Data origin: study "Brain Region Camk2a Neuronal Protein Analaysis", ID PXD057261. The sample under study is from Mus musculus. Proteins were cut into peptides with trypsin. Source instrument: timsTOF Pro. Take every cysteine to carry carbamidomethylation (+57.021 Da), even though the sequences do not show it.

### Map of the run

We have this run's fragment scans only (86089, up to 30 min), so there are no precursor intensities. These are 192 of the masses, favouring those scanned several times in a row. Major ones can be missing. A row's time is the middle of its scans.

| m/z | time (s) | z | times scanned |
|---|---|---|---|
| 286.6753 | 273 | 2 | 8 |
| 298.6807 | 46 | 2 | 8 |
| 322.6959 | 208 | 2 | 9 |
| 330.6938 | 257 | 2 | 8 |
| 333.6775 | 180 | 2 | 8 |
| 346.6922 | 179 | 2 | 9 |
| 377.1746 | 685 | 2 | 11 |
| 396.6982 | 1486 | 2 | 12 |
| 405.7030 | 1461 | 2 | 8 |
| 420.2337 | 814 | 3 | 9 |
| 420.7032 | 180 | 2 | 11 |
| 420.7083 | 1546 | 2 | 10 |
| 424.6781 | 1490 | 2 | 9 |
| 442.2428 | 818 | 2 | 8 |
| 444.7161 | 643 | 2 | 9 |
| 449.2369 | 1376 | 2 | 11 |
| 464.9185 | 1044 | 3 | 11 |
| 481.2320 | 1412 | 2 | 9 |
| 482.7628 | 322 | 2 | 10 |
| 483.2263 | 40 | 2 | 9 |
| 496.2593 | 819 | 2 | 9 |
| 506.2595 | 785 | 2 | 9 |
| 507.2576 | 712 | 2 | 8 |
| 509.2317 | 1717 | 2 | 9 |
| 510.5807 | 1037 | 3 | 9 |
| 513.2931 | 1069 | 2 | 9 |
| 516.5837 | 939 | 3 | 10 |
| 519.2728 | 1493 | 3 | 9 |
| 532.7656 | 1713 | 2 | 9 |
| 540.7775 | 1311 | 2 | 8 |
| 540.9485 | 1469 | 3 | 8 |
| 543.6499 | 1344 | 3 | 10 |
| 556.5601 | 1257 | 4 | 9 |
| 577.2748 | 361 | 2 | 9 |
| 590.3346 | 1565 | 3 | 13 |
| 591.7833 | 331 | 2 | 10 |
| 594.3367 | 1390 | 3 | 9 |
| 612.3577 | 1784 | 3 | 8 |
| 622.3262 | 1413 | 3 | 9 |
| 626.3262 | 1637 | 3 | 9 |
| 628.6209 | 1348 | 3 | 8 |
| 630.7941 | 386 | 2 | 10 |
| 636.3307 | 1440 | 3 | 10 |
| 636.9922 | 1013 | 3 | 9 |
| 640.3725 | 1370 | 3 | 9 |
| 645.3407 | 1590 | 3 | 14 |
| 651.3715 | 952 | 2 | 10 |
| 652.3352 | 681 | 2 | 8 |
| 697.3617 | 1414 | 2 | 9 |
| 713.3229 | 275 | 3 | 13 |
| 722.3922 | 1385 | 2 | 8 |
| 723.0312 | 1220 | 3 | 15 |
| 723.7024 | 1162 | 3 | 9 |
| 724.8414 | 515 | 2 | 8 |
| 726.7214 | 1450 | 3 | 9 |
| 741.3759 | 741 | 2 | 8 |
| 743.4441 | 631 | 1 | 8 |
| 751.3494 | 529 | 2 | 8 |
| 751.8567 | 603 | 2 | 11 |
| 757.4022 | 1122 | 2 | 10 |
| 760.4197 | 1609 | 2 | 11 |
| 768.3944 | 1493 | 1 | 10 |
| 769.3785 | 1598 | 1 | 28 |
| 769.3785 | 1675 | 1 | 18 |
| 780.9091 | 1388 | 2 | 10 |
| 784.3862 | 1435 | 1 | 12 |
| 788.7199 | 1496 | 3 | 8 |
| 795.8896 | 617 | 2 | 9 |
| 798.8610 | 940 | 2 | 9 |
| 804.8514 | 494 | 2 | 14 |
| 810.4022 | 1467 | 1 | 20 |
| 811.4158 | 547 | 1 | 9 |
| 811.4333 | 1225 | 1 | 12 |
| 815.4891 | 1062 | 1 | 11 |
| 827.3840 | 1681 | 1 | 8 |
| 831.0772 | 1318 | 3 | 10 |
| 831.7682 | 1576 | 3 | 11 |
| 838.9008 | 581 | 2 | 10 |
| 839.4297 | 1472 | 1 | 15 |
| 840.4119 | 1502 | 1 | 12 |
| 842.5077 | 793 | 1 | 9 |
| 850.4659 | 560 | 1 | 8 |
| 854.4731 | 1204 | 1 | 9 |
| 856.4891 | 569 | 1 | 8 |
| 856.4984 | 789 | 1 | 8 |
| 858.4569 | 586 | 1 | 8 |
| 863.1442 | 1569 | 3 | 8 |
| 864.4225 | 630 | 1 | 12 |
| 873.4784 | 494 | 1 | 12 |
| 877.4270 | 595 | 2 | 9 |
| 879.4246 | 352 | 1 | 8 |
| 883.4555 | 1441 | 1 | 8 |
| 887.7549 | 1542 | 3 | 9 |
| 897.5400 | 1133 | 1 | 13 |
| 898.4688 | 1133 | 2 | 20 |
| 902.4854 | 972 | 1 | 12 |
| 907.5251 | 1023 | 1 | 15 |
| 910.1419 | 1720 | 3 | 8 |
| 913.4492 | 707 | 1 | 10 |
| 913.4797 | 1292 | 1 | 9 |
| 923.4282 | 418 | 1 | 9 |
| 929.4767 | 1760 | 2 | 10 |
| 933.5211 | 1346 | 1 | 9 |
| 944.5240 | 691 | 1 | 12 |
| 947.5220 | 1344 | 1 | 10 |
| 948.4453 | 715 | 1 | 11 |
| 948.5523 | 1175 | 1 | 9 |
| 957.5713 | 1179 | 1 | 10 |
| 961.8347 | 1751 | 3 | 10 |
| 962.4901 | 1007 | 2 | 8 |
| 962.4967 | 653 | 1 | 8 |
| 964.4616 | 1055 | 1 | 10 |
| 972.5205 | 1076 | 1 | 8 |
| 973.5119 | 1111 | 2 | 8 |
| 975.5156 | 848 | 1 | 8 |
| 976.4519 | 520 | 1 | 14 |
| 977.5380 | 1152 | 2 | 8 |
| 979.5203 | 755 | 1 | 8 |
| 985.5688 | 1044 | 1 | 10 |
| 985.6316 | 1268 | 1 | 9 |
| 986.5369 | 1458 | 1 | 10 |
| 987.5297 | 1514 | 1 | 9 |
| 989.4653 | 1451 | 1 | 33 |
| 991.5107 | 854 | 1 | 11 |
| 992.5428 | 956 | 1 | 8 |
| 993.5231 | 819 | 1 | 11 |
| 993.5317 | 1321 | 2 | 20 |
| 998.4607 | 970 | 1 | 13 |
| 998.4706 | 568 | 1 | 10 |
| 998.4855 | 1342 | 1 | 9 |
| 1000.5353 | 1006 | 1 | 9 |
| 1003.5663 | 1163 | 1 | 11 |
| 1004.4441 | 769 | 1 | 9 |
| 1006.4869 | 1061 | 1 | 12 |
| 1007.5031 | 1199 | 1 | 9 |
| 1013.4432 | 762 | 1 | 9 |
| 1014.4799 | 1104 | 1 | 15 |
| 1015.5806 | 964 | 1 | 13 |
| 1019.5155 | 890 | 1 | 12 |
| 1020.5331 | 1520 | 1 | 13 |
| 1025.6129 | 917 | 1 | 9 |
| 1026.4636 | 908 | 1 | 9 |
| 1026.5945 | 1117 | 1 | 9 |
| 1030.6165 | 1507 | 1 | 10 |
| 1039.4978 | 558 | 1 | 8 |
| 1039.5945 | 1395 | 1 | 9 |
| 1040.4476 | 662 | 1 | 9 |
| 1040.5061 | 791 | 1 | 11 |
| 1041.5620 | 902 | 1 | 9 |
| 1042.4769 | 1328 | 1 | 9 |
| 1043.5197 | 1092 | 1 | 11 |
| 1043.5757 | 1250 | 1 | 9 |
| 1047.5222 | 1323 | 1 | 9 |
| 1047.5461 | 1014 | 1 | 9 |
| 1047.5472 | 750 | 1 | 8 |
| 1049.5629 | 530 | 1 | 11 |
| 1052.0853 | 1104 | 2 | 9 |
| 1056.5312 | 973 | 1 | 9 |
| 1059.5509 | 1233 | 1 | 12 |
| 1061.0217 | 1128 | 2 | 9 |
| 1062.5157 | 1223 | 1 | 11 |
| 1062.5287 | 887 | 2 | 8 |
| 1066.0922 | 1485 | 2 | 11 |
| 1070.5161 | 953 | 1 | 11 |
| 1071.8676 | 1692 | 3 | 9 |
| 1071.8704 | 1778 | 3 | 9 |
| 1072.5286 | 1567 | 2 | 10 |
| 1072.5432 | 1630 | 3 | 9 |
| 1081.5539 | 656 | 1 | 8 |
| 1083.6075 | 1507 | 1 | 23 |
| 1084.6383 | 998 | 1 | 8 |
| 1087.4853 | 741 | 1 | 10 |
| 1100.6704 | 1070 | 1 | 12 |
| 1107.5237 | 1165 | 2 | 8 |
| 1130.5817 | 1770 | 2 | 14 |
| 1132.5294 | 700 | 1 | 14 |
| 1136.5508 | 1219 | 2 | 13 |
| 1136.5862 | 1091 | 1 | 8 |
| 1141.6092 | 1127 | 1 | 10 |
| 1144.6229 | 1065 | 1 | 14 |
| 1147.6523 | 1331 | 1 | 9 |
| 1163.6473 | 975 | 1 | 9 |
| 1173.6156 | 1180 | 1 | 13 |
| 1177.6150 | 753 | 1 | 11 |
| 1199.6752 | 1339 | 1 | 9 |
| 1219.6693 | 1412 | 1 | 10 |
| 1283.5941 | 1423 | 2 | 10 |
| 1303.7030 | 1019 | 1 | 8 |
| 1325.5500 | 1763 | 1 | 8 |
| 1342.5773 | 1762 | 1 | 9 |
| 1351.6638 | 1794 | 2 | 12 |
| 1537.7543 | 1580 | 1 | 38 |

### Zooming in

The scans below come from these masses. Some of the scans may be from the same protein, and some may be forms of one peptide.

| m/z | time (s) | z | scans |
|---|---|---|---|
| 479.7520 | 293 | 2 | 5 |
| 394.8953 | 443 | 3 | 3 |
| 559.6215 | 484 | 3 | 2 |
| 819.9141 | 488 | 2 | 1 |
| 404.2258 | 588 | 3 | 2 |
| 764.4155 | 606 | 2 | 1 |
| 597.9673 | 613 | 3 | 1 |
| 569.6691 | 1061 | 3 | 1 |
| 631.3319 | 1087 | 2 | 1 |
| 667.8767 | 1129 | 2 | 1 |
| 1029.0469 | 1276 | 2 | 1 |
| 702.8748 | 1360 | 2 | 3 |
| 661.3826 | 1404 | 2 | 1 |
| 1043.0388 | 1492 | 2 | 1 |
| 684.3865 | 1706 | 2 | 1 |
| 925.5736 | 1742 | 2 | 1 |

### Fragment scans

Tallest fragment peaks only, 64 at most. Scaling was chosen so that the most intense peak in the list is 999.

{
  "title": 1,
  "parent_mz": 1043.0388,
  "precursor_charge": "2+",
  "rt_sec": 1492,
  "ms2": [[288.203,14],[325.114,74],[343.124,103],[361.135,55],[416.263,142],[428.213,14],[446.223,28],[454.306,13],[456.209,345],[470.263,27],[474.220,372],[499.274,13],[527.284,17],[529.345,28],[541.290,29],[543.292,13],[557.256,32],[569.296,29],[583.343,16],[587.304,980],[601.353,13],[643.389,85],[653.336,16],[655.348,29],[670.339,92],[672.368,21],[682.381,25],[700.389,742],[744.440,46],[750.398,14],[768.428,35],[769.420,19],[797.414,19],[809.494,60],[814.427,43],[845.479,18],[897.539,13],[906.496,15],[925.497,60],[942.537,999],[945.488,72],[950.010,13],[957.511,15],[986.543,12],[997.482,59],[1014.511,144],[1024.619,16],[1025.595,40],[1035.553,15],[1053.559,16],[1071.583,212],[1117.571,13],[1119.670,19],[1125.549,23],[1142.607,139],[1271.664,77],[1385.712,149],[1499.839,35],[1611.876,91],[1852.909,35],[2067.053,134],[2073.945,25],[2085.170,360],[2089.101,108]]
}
Best hit: [Formyl]-ASSSILINEAEPTTNIQIR (0.90)
From: NSFL1 cofactor p47 (Nsfl1c, Q9CZ44)
Fragment assignments:
288.203  y2+
343.124  b4-H2O+
361.135  b4+
416.263  y3+
428.213  internal INEA
446.223  a5+
454.306  internal ILIN
456.209  b5-H2O+
470.263  internal LINE
474.220  b5+
527.284  y9-H2O++
529.345  y4+
569.296  b6-H2O+
587.304  b6+
643.389  y5+
682.381  b7-H2O+
700.389  b7+
744.440  y6+
797.414  b8-NH3+
814.427  b8+
845.479  y7+
906.496  y16++
925.497  y8-NH3+
942.537  y8+
950.010  y17++
997.482  b10-NH3+
1014.511  b10+
1053.559  y9-H2O+
1071.583  y9+
1125.549  b11-H2O+
1142.607  y10+
1271.664  y11+
1385.712  y12+
1611.876  y14+

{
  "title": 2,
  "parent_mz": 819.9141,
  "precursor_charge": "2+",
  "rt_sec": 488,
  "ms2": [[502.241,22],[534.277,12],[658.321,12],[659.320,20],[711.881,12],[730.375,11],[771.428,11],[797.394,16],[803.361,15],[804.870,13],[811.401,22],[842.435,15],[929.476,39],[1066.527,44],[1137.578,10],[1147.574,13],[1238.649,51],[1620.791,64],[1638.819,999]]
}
Best hit: TDALTAHSAIHGTTSR (0.90)
From: SUN domain-containing protein 1 (Sun1, Q9D666)
Fragment assignments:
502.241  b5+
658.321  y6+
711.881  y14++
797.394  b8+
811.401  p-NH3++
842.435  y8+
929.476  y9+
1066.527  y10+
1137.578  y11+
1638.819  p+

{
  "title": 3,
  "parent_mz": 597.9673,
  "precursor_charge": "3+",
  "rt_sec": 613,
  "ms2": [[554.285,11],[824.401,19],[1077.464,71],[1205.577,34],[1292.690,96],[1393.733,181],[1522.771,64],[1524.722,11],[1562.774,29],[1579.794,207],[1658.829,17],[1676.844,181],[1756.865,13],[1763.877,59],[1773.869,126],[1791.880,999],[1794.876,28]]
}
Best hit: [Formyl]-SPGETSKPRPFAGGGYR (0.35)
From: NSFL1 cofactor p47 (Nsfl1c, Q9CZ44), if the peptide is right
Fragment assignments:
824.401  y8+
1292.690  y12+
1393.733  y13+
1522.771  y14+
1562.774  y15-NH3+
1579.794  y15+
1658.829  y16-H2O+
1676.844  y16+
1791.880  p+

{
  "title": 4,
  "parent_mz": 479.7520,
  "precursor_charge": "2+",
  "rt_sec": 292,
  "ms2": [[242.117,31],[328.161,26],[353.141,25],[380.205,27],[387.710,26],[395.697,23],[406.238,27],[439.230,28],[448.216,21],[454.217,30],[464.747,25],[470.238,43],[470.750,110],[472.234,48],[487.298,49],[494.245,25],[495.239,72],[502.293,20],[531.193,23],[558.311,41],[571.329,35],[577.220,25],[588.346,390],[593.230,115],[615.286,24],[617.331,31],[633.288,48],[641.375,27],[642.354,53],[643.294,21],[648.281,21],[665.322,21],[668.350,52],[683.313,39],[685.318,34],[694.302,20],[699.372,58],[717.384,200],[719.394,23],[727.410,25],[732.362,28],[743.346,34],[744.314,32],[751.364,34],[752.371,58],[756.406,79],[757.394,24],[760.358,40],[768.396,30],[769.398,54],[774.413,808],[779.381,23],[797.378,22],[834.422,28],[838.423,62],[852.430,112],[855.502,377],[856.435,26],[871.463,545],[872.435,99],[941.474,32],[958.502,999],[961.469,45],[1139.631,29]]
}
Best hit: SPGETSKPR (0.99)
From: NSFL1 cofactor p47 (Nsfl1c, Q9CZ44)
Fragment assignments:
242.117  b3+
353.141  b4-H2O+
387.710  y7++
470.750  p-H2O++
487.298  y4+
571.329  y5-NH3+
588.346  y5+
699.372  y6-H2O+
717.384  y6+
756.406  y7-H2O+
757.394  y7-NH3+
774.413  y7+
871.463  y8+

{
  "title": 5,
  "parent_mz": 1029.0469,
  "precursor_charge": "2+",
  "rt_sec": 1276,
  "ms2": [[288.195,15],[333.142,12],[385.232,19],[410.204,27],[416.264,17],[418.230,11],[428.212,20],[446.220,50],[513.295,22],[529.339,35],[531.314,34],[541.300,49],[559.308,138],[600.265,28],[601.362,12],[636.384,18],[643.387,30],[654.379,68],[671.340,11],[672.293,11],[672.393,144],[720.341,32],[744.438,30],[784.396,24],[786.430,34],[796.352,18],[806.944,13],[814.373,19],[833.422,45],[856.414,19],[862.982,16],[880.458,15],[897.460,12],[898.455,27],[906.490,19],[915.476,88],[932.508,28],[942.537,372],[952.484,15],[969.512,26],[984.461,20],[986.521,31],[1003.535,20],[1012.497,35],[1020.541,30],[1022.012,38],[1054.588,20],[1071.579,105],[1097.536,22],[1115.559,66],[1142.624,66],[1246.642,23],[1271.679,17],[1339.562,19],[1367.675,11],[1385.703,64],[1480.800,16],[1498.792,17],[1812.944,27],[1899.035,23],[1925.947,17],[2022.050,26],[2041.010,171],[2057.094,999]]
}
Compared with scan 1, the neutral mass is about 27.98 Da lighter. Shared peaks include scan 1's y5+, y6+, y8+, y9+, y10+, y11+, y12+ and y16++. Shifted by that mass: scan 1's b4+ to 333.142, b6+ to 559.308, b7+ to 672.393, b8+ to 786.430, b10+ to 986.521.
Best hit: ASSSILINEAEPTTNIQIR (0.99)
From: NSFL1 cofactor p47 (Nsfl1c, Q9CZ44)
Fragment assignments:
333.142  b4+
416.264  y3+
418.230  a5+
428.212  b5-H2O+
446.220  b5+
529.339  y4+
531.314  a6+
541.300  b6-H2O+
559.308  b6+
643.387  y5+
654.379  b7-H2O+
672.393  b7+
744.438  y6+
786.430  b8+
862.982  y15++
897.460  b9-H2O+
898.455  b9-NH3+
906.490  y16++
915.476  b9+
942.537  y8+
986.521  b10+
1020.541  p-NH3++
1071.579  y9+
1097.536  b11-H2O+
1115.559  b11+
1142.624  y10+
1271.679  y11+
1367.675  y12-H2O+
1385.703  y12+
1480.800  y13-H2O+
1498.792  y13+
1899.035  y17+
2057.094  p+

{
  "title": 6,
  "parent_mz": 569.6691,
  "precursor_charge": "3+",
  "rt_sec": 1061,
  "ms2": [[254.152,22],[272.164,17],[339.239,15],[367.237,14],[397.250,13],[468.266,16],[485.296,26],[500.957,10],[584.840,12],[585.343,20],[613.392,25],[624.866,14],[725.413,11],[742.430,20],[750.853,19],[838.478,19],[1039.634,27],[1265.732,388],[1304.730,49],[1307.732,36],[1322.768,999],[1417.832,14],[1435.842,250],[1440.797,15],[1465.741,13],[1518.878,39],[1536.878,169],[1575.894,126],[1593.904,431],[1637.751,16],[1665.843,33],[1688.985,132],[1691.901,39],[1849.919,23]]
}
Best hit: LGTIGPEALLEKPGRR (0.99)
From: Uncharacterized protein C6orf47 homolog (D17h6s53e, Q9Z1R4)
Fragment assignments:
254.152  b3-H2O+
272.164  b3+
367.237  b4-H2O+
468.266  y4-NH3+
485.296  y4+
584.840  y10++
613.392  y5+
624.866  y11-NH3++
725.413  y6-NH3+
742.430  y6+
838.478  y7-NH3+
1039.634  y9+
1265.732  y11+
1304.730  y12-H2O+
1322.768  y12+
1417.832  y13-H2O+
1435.842  y13+
1518.878  y14-H2O+
1536.878  y14+
1575.894  y15-H2O+
1593.904  y15+

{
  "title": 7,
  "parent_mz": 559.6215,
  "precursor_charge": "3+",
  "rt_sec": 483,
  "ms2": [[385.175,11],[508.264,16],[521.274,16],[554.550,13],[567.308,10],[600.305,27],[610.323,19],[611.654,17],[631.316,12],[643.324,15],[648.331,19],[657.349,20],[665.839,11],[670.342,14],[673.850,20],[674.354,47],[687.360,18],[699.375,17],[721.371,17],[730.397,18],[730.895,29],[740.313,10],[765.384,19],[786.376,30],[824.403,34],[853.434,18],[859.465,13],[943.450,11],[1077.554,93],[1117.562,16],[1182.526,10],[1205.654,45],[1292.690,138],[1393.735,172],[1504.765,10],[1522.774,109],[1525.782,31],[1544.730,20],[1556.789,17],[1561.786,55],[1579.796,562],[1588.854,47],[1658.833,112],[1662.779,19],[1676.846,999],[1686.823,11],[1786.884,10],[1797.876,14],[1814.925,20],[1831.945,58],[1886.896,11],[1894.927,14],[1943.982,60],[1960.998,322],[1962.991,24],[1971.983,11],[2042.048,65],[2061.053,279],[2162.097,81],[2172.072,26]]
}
Best hit: PGETSKPRPFAGGGYR (0.99)
From: NSFL1 cofactor p47 (Nsfl1c, Q9CZ44)
Fragment assignments:
385.175  b4+
508.264  y14+++
600.305  b6+
670.342  b14++
824.403  y8+
1077.554  y10+
1205.654  y11+
1292.690  y12+
1393.735  y13+
1504.765  y14-H2O+
1522.774  y14+
1561.786  y15-H2O+
1579.796  y15+
1676.846  p+

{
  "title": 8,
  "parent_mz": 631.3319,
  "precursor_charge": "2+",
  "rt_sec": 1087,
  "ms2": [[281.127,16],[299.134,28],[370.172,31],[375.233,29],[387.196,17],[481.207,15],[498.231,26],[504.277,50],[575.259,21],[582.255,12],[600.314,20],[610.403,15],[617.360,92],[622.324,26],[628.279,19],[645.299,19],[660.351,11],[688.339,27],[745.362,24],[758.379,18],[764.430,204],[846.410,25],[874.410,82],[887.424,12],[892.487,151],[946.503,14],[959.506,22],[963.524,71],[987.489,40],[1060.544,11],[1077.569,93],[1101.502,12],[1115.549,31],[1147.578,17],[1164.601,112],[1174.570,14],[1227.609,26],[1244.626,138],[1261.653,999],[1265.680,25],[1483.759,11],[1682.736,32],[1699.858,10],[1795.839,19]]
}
Best hit: PSNAQFLESIR (0.99)
From: NSFL1 cofactor p47 (Nsfl1c, Q9CZ44)
Fragment assignments:
281.127  b3-H2O+
299.134  b3+
370.172  b4+
375.233  y3+
481.207  b5-NH3+
498.231  b5+
504.277  y4+
617.360  y5+
622.324  p-H2O++
645.299  b6+
758.379  b7+
764.430  y6+
887.424  b8+
892.487  y7+
946.503  y8-NH3+
963.524  y8+
1060.544  y9-NH3+
1077.569  y9+
1147.578  y10-NH3+
1164.601  y10+
1261.653  p+

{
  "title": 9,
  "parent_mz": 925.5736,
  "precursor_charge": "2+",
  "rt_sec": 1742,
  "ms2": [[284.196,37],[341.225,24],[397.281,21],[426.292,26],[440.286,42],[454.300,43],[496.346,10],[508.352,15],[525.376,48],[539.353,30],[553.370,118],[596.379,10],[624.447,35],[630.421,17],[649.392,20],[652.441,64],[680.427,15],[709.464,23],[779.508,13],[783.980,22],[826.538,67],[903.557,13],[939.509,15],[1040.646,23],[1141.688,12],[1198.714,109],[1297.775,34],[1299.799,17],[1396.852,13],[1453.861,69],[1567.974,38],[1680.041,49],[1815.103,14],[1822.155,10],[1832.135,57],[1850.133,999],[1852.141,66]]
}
Best hit: GILLGVVGTDVPVKELLK (0.99)
From: Voltage-dependent calcium channel subunit alpha-2/delta-3 (Cacna2d3, Q9Z1L5)
Fragment assignments:
284.196  b3+
397.281  b4+
454.300  b5+
525.376  a6+
553.370  b6+
624.447  a7+
630.421  y5+
649.392  y12++
652.441  b7+
709.464  b8+
783.980  y15++
826.538  y7+
1040.646  y9+
1141.688  y10+
1198.714  y11+
1297.775  y12+
1396.852  y13+
1453.861  y14+
1680.041  y16+
1850.133  p+

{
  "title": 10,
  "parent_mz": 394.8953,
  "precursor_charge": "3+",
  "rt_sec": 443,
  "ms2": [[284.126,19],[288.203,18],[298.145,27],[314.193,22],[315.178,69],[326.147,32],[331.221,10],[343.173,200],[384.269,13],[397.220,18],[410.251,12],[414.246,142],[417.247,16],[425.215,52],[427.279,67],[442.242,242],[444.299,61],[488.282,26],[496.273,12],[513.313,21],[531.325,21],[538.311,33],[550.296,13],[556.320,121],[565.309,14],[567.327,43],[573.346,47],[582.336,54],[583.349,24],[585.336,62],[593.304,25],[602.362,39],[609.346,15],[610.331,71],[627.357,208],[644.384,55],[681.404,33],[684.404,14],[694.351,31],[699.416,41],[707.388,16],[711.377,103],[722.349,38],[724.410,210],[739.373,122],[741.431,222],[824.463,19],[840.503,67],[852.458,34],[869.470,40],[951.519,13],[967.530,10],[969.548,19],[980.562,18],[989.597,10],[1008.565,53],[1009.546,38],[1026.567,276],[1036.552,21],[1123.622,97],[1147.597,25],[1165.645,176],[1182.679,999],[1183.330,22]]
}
Best hit: RGEVPAELRR (0.99)
From: NSFL1 cofactor p47 (Nsfl1c, Q9CZ44)
Fragment assignments:
314.193  y2-NH3+
315.178  a3+
326.147  b3-NH3+
331.221  y2+
343.173  b3+
414.246  a4+
425.215  b4-NH3+
427.279  y3-NH3+
442.242  b4+
444.299  y3+
496.273  b9-NH3++
556.320  y4-NH3+
567.327  internal PAELR
573.346  y4+
582.336  a6+
593.304  b6-NH3+
610.331  b6+
627.357  y5-NH3+
644.384  y5+
711.377  a7+
722.349  b7-NH3+
724.410  y6-NH3+
739.373  b7+
741.431  y6+
824.463  a8+
840.503  y7+
852.458  b8+
969.548  y8+
980.562  a9+
1008.565  b9+
1009.546  y9-NH3+
1026.567  y9+

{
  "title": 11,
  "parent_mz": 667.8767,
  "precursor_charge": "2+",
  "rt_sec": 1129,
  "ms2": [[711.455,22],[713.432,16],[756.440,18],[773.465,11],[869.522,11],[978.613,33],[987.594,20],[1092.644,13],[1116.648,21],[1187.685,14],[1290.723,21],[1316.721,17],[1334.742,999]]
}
Best hit: FAETIETVLRR (0.90)
From: Autophagy-related protein 2 homolog B (Atg2b, Q80XK6)
Fragment assignments:
756.440  y6-NH3+
773.465  y6+
869.522  y7-NH3+
987.594  y8+
1116.648  y9+
1187.685  y10+
1334.742  p+

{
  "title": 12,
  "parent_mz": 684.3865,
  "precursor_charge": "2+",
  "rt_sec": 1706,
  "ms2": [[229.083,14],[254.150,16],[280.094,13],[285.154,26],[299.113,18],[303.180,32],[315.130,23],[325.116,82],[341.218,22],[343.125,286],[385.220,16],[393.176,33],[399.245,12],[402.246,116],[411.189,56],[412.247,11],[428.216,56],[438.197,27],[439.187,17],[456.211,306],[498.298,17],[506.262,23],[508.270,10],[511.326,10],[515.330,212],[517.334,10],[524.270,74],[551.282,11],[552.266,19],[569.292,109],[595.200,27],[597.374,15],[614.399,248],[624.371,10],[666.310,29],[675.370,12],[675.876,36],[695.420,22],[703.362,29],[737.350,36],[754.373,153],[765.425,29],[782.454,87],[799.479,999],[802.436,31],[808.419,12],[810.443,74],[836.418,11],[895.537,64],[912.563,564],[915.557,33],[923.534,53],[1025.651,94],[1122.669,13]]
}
Best hit: [Formyl]-EANLLNAVIVQR (0.80)
From: NSFL1 cofactor p47 (Nsfl1c, Q9CZ44), if the peptide is right
Fragment assignments:
229.083  b2+
285.154  internal NAV
303.180  y2+
315.130  a3+
325.116  b3-H2O+
341.218  internal NLL
343.125  b3+
385.220  y3-NH3+
402.246  y3+
428.216  a4+
438.197  b4-H2O+
439.187  b4-NH3+
456.211  b4+
515.330  y4+
551.282  b5-H2O+
552.266  b5-NH3+
569.292  b5+
597.374  y5-NH3+
614.399  y5+
666.310  b6-NH3+
675.876  p-NH3++
737.350  b7-NH3+
754.373  b7+
782.454  y7-NH3+
799.479  y7+
836.418  b8-NH3+
895.537  y8-NH3+
912.563  y8+
1025.651  y9+
1122.669  y10-NH3+

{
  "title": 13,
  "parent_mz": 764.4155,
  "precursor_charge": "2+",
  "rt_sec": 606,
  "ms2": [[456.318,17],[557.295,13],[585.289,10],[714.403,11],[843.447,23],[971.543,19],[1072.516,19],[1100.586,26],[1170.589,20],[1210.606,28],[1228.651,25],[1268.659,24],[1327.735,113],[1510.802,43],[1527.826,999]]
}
Best hit: TVVQEKEEEPVIK (0.99)
From: Autophagy-related protein 2 homolog B (Atg2b, Q80XK6)
Fragment assignments:
456.318  y4+
557.295  b5+
585.289  b10++
714.403  y6+
843.447  y7+
971.543  y8+
1072.516  b9+
1100.586  y9+
1228.651  y10+
1527.826  p+

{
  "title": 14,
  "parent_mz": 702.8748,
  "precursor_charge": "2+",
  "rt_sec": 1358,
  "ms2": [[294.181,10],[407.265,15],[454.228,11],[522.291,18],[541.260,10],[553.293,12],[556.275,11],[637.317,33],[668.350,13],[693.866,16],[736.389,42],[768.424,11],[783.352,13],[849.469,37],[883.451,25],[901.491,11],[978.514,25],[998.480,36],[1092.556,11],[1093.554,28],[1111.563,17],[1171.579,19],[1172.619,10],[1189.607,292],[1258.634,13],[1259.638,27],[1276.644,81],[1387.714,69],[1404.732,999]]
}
Best hit: KSPNELVDDLFK (0.99)
From: NSFL1 cofactor p47 (Nsfl1c, Q9CZ44)
Fragment assignments:
294.181  y2+
407.265  y3+
454.228  internal PNEL
522.291  y4+
556.275  b5+
637.317  y5+
693.866  p-H2O++
736.389  y6+
768.424  b7+
849.469  y7+
883.451  b8+
978.514  y8+
998.480  b9+
1092.556  y9+
1093.554  b10-H2O+
1111.563  b10+
1189.607  y10+
1258.634  b11+
1276.644  y11+
1404.732  p+

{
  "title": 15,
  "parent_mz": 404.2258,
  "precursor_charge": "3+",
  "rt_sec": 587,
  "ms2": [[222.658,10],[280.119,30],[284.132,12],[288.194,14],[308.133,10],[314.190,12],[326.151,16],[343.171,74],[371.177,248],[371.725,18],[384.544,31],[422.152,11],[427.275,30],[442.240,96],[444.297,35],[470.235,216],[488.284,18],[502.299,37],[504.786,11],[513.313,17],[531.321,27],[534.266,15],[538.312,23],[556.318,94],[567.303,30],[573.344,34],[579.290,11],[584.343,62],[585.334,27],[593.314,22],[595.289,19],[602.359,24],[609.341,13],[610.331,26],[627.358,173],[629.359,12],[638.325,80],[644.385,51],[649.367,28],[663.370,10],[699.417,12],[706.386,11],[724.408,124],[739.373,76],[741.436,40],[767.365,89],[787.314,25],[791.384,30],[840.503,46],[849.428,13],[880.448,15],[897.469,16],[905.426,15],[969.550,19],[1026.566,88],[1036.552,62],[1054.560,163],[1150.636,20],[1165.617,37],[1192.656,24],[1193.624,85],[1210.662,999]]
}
Relative to scan 10, the neutral mass is about 27.99 Da heavier. The peaks in common include that scan's y3+, y4+, y5+, y6+, y7+, y8+ and y9+. Moved by the same mass: scan 10's b4+ to 470.235, b6+ to 638.325, b7+ to 767.365, b8+ to 880.448, b9+ to 1036.552.
Best hit: [Formyl]-RGEVPAELRR (0.75)
From: NSFL1 cofactor p47 (Nsfl1c, Q9CZ44), if the peptide is right
Fragment assignments:
222.658  y3++
314.190  y2-NH3+
343.171  a3+
427.275  y3-NH3+
442.240  a4+
444.297  y3+
470.235  b4+
504.786  y9-H2O++
556.318  y4-NH3+
573.344  y4+
610.331  a6+
627.358  y5-NH3+
638.325  b6+
644.385  y5+
724.408  y6-NH3+
739.373  a7+
741.436  y6+
767.365  b7+
840.503  y7+
880.448  b8+
969.550  y8+
1026.566  y9+
1036.552  b9+
1210.662  p+

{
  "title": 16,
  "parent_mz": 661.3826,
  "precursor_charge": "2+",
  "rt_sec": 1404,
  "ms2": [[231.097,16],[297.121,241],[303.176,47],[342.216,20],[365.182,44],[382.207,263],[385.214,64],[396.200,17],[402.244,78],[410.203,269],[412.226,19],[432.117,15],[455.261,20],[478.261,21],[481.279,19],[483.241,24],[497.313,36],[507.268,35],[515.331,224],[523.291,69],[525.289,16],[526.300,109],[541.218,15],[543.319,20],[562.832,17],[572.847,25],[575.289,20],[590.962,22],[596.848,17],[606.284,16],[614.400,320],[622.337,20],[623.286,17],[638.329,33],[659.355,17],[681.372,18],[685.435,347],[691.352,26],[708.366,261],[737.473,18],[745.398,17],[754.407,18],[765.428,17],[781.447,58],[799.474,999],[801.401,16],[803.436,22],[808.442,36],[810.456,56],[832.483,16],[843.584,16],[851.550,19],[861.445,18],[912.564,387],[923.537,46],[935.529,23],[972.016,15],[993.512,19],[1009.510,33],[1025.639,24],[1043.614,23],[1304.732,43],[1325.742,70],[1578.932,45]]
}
Best hit: [Glu->pyro-Glu]-EANLLNAVIVQR (0.75)
From: NSFL1 cofactor p47 (Nsfl1c, Q9CZ44), if the peptide is right
Fragment assignments:
297.121  b3+
303.176  y2+
382.207  a4+
385.214  y3-NH3+
402.244  y3+
410.203  b4+
455.261  internal NLLN
515.331  y4+
523.291  b5+
614.400  y5+
685.435  y6+
691.352  b7-NH3+
708.366  b7+
799.474  y7+
912.564  y8+
1025.639  y9+

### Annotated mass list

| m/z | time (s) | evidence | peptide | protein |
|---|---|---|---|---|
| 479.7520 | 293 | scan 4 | SPGETSKPR | Nsfl1c |
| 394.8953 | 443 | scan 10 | RGEVPAELRR | Nsfl1c |
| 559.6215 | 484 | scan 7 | PGETSKPRPFAGGGYR | Nsfl1c |
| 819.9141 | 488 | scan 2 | TDALTAHSAIHGTTSR | Sun1 |
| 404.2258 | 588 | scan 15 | [Formyl]-RGEVPAELRR (uncertain) | Nsfl1c, if the peptide is right |
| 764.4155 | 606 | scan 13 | TVVQEKEEEPVIK | Atg2b |
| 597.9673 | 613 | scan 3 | [Formyl]-SPGETSKPRPFAGGGYR (only a guess) | Nsfl1c, if the peptide is right |
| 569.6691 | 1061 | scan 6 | LGTIGPEALLEKPGRR | D17h6s53e |
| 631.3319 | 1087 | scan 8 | PSNAQFLESIR | Nsfl1c |
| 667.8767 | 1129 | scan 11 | FAETIETVLRR | Atg2b |
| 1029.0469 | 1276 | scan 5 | ASSSILINEAEPTTNIQIR | Nsfl1c |
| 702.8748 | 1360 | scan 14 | KSPNELVDDLFK | Nsfl1c |
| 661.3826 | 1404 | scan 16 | [Glu->pyro-Glu]-EANLLNAVIVQR (uncertain) | Nsfl1c, if the peptide is right |
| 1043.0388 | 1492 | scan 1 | [Formyl]-ASSSILINEAEPTTNIQIR | Nsfl1c |
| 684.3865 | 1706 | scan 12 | [Formyl]-EANLLNAVIVQR (uncertain) | Nsfl1c, if the peptide is right |
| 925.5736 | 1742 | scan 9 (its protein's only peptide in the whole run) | GILLGVVGTDVPVKELLK | Cacna2d3 (rests on one peptide) |

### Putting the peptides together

- Scans 1, 4, 5, 7, 8, 10 and 14: 6 peptides of NSFL1 cofactor p47 (Nsfl1c, Q9CZ44). These scans cover residues 113-124, 140-156, 204-224 and 283-301 of its 370 residues. Scans 3, 12, 15 and 16 may belong here too.
- Scans 11 and 13: 2 peptides of Autophagy-related protein 2 homolog B (Atg2b, Q80XK6). These scans cover residues 153-163 and 1498-1510 of its 2075 residues.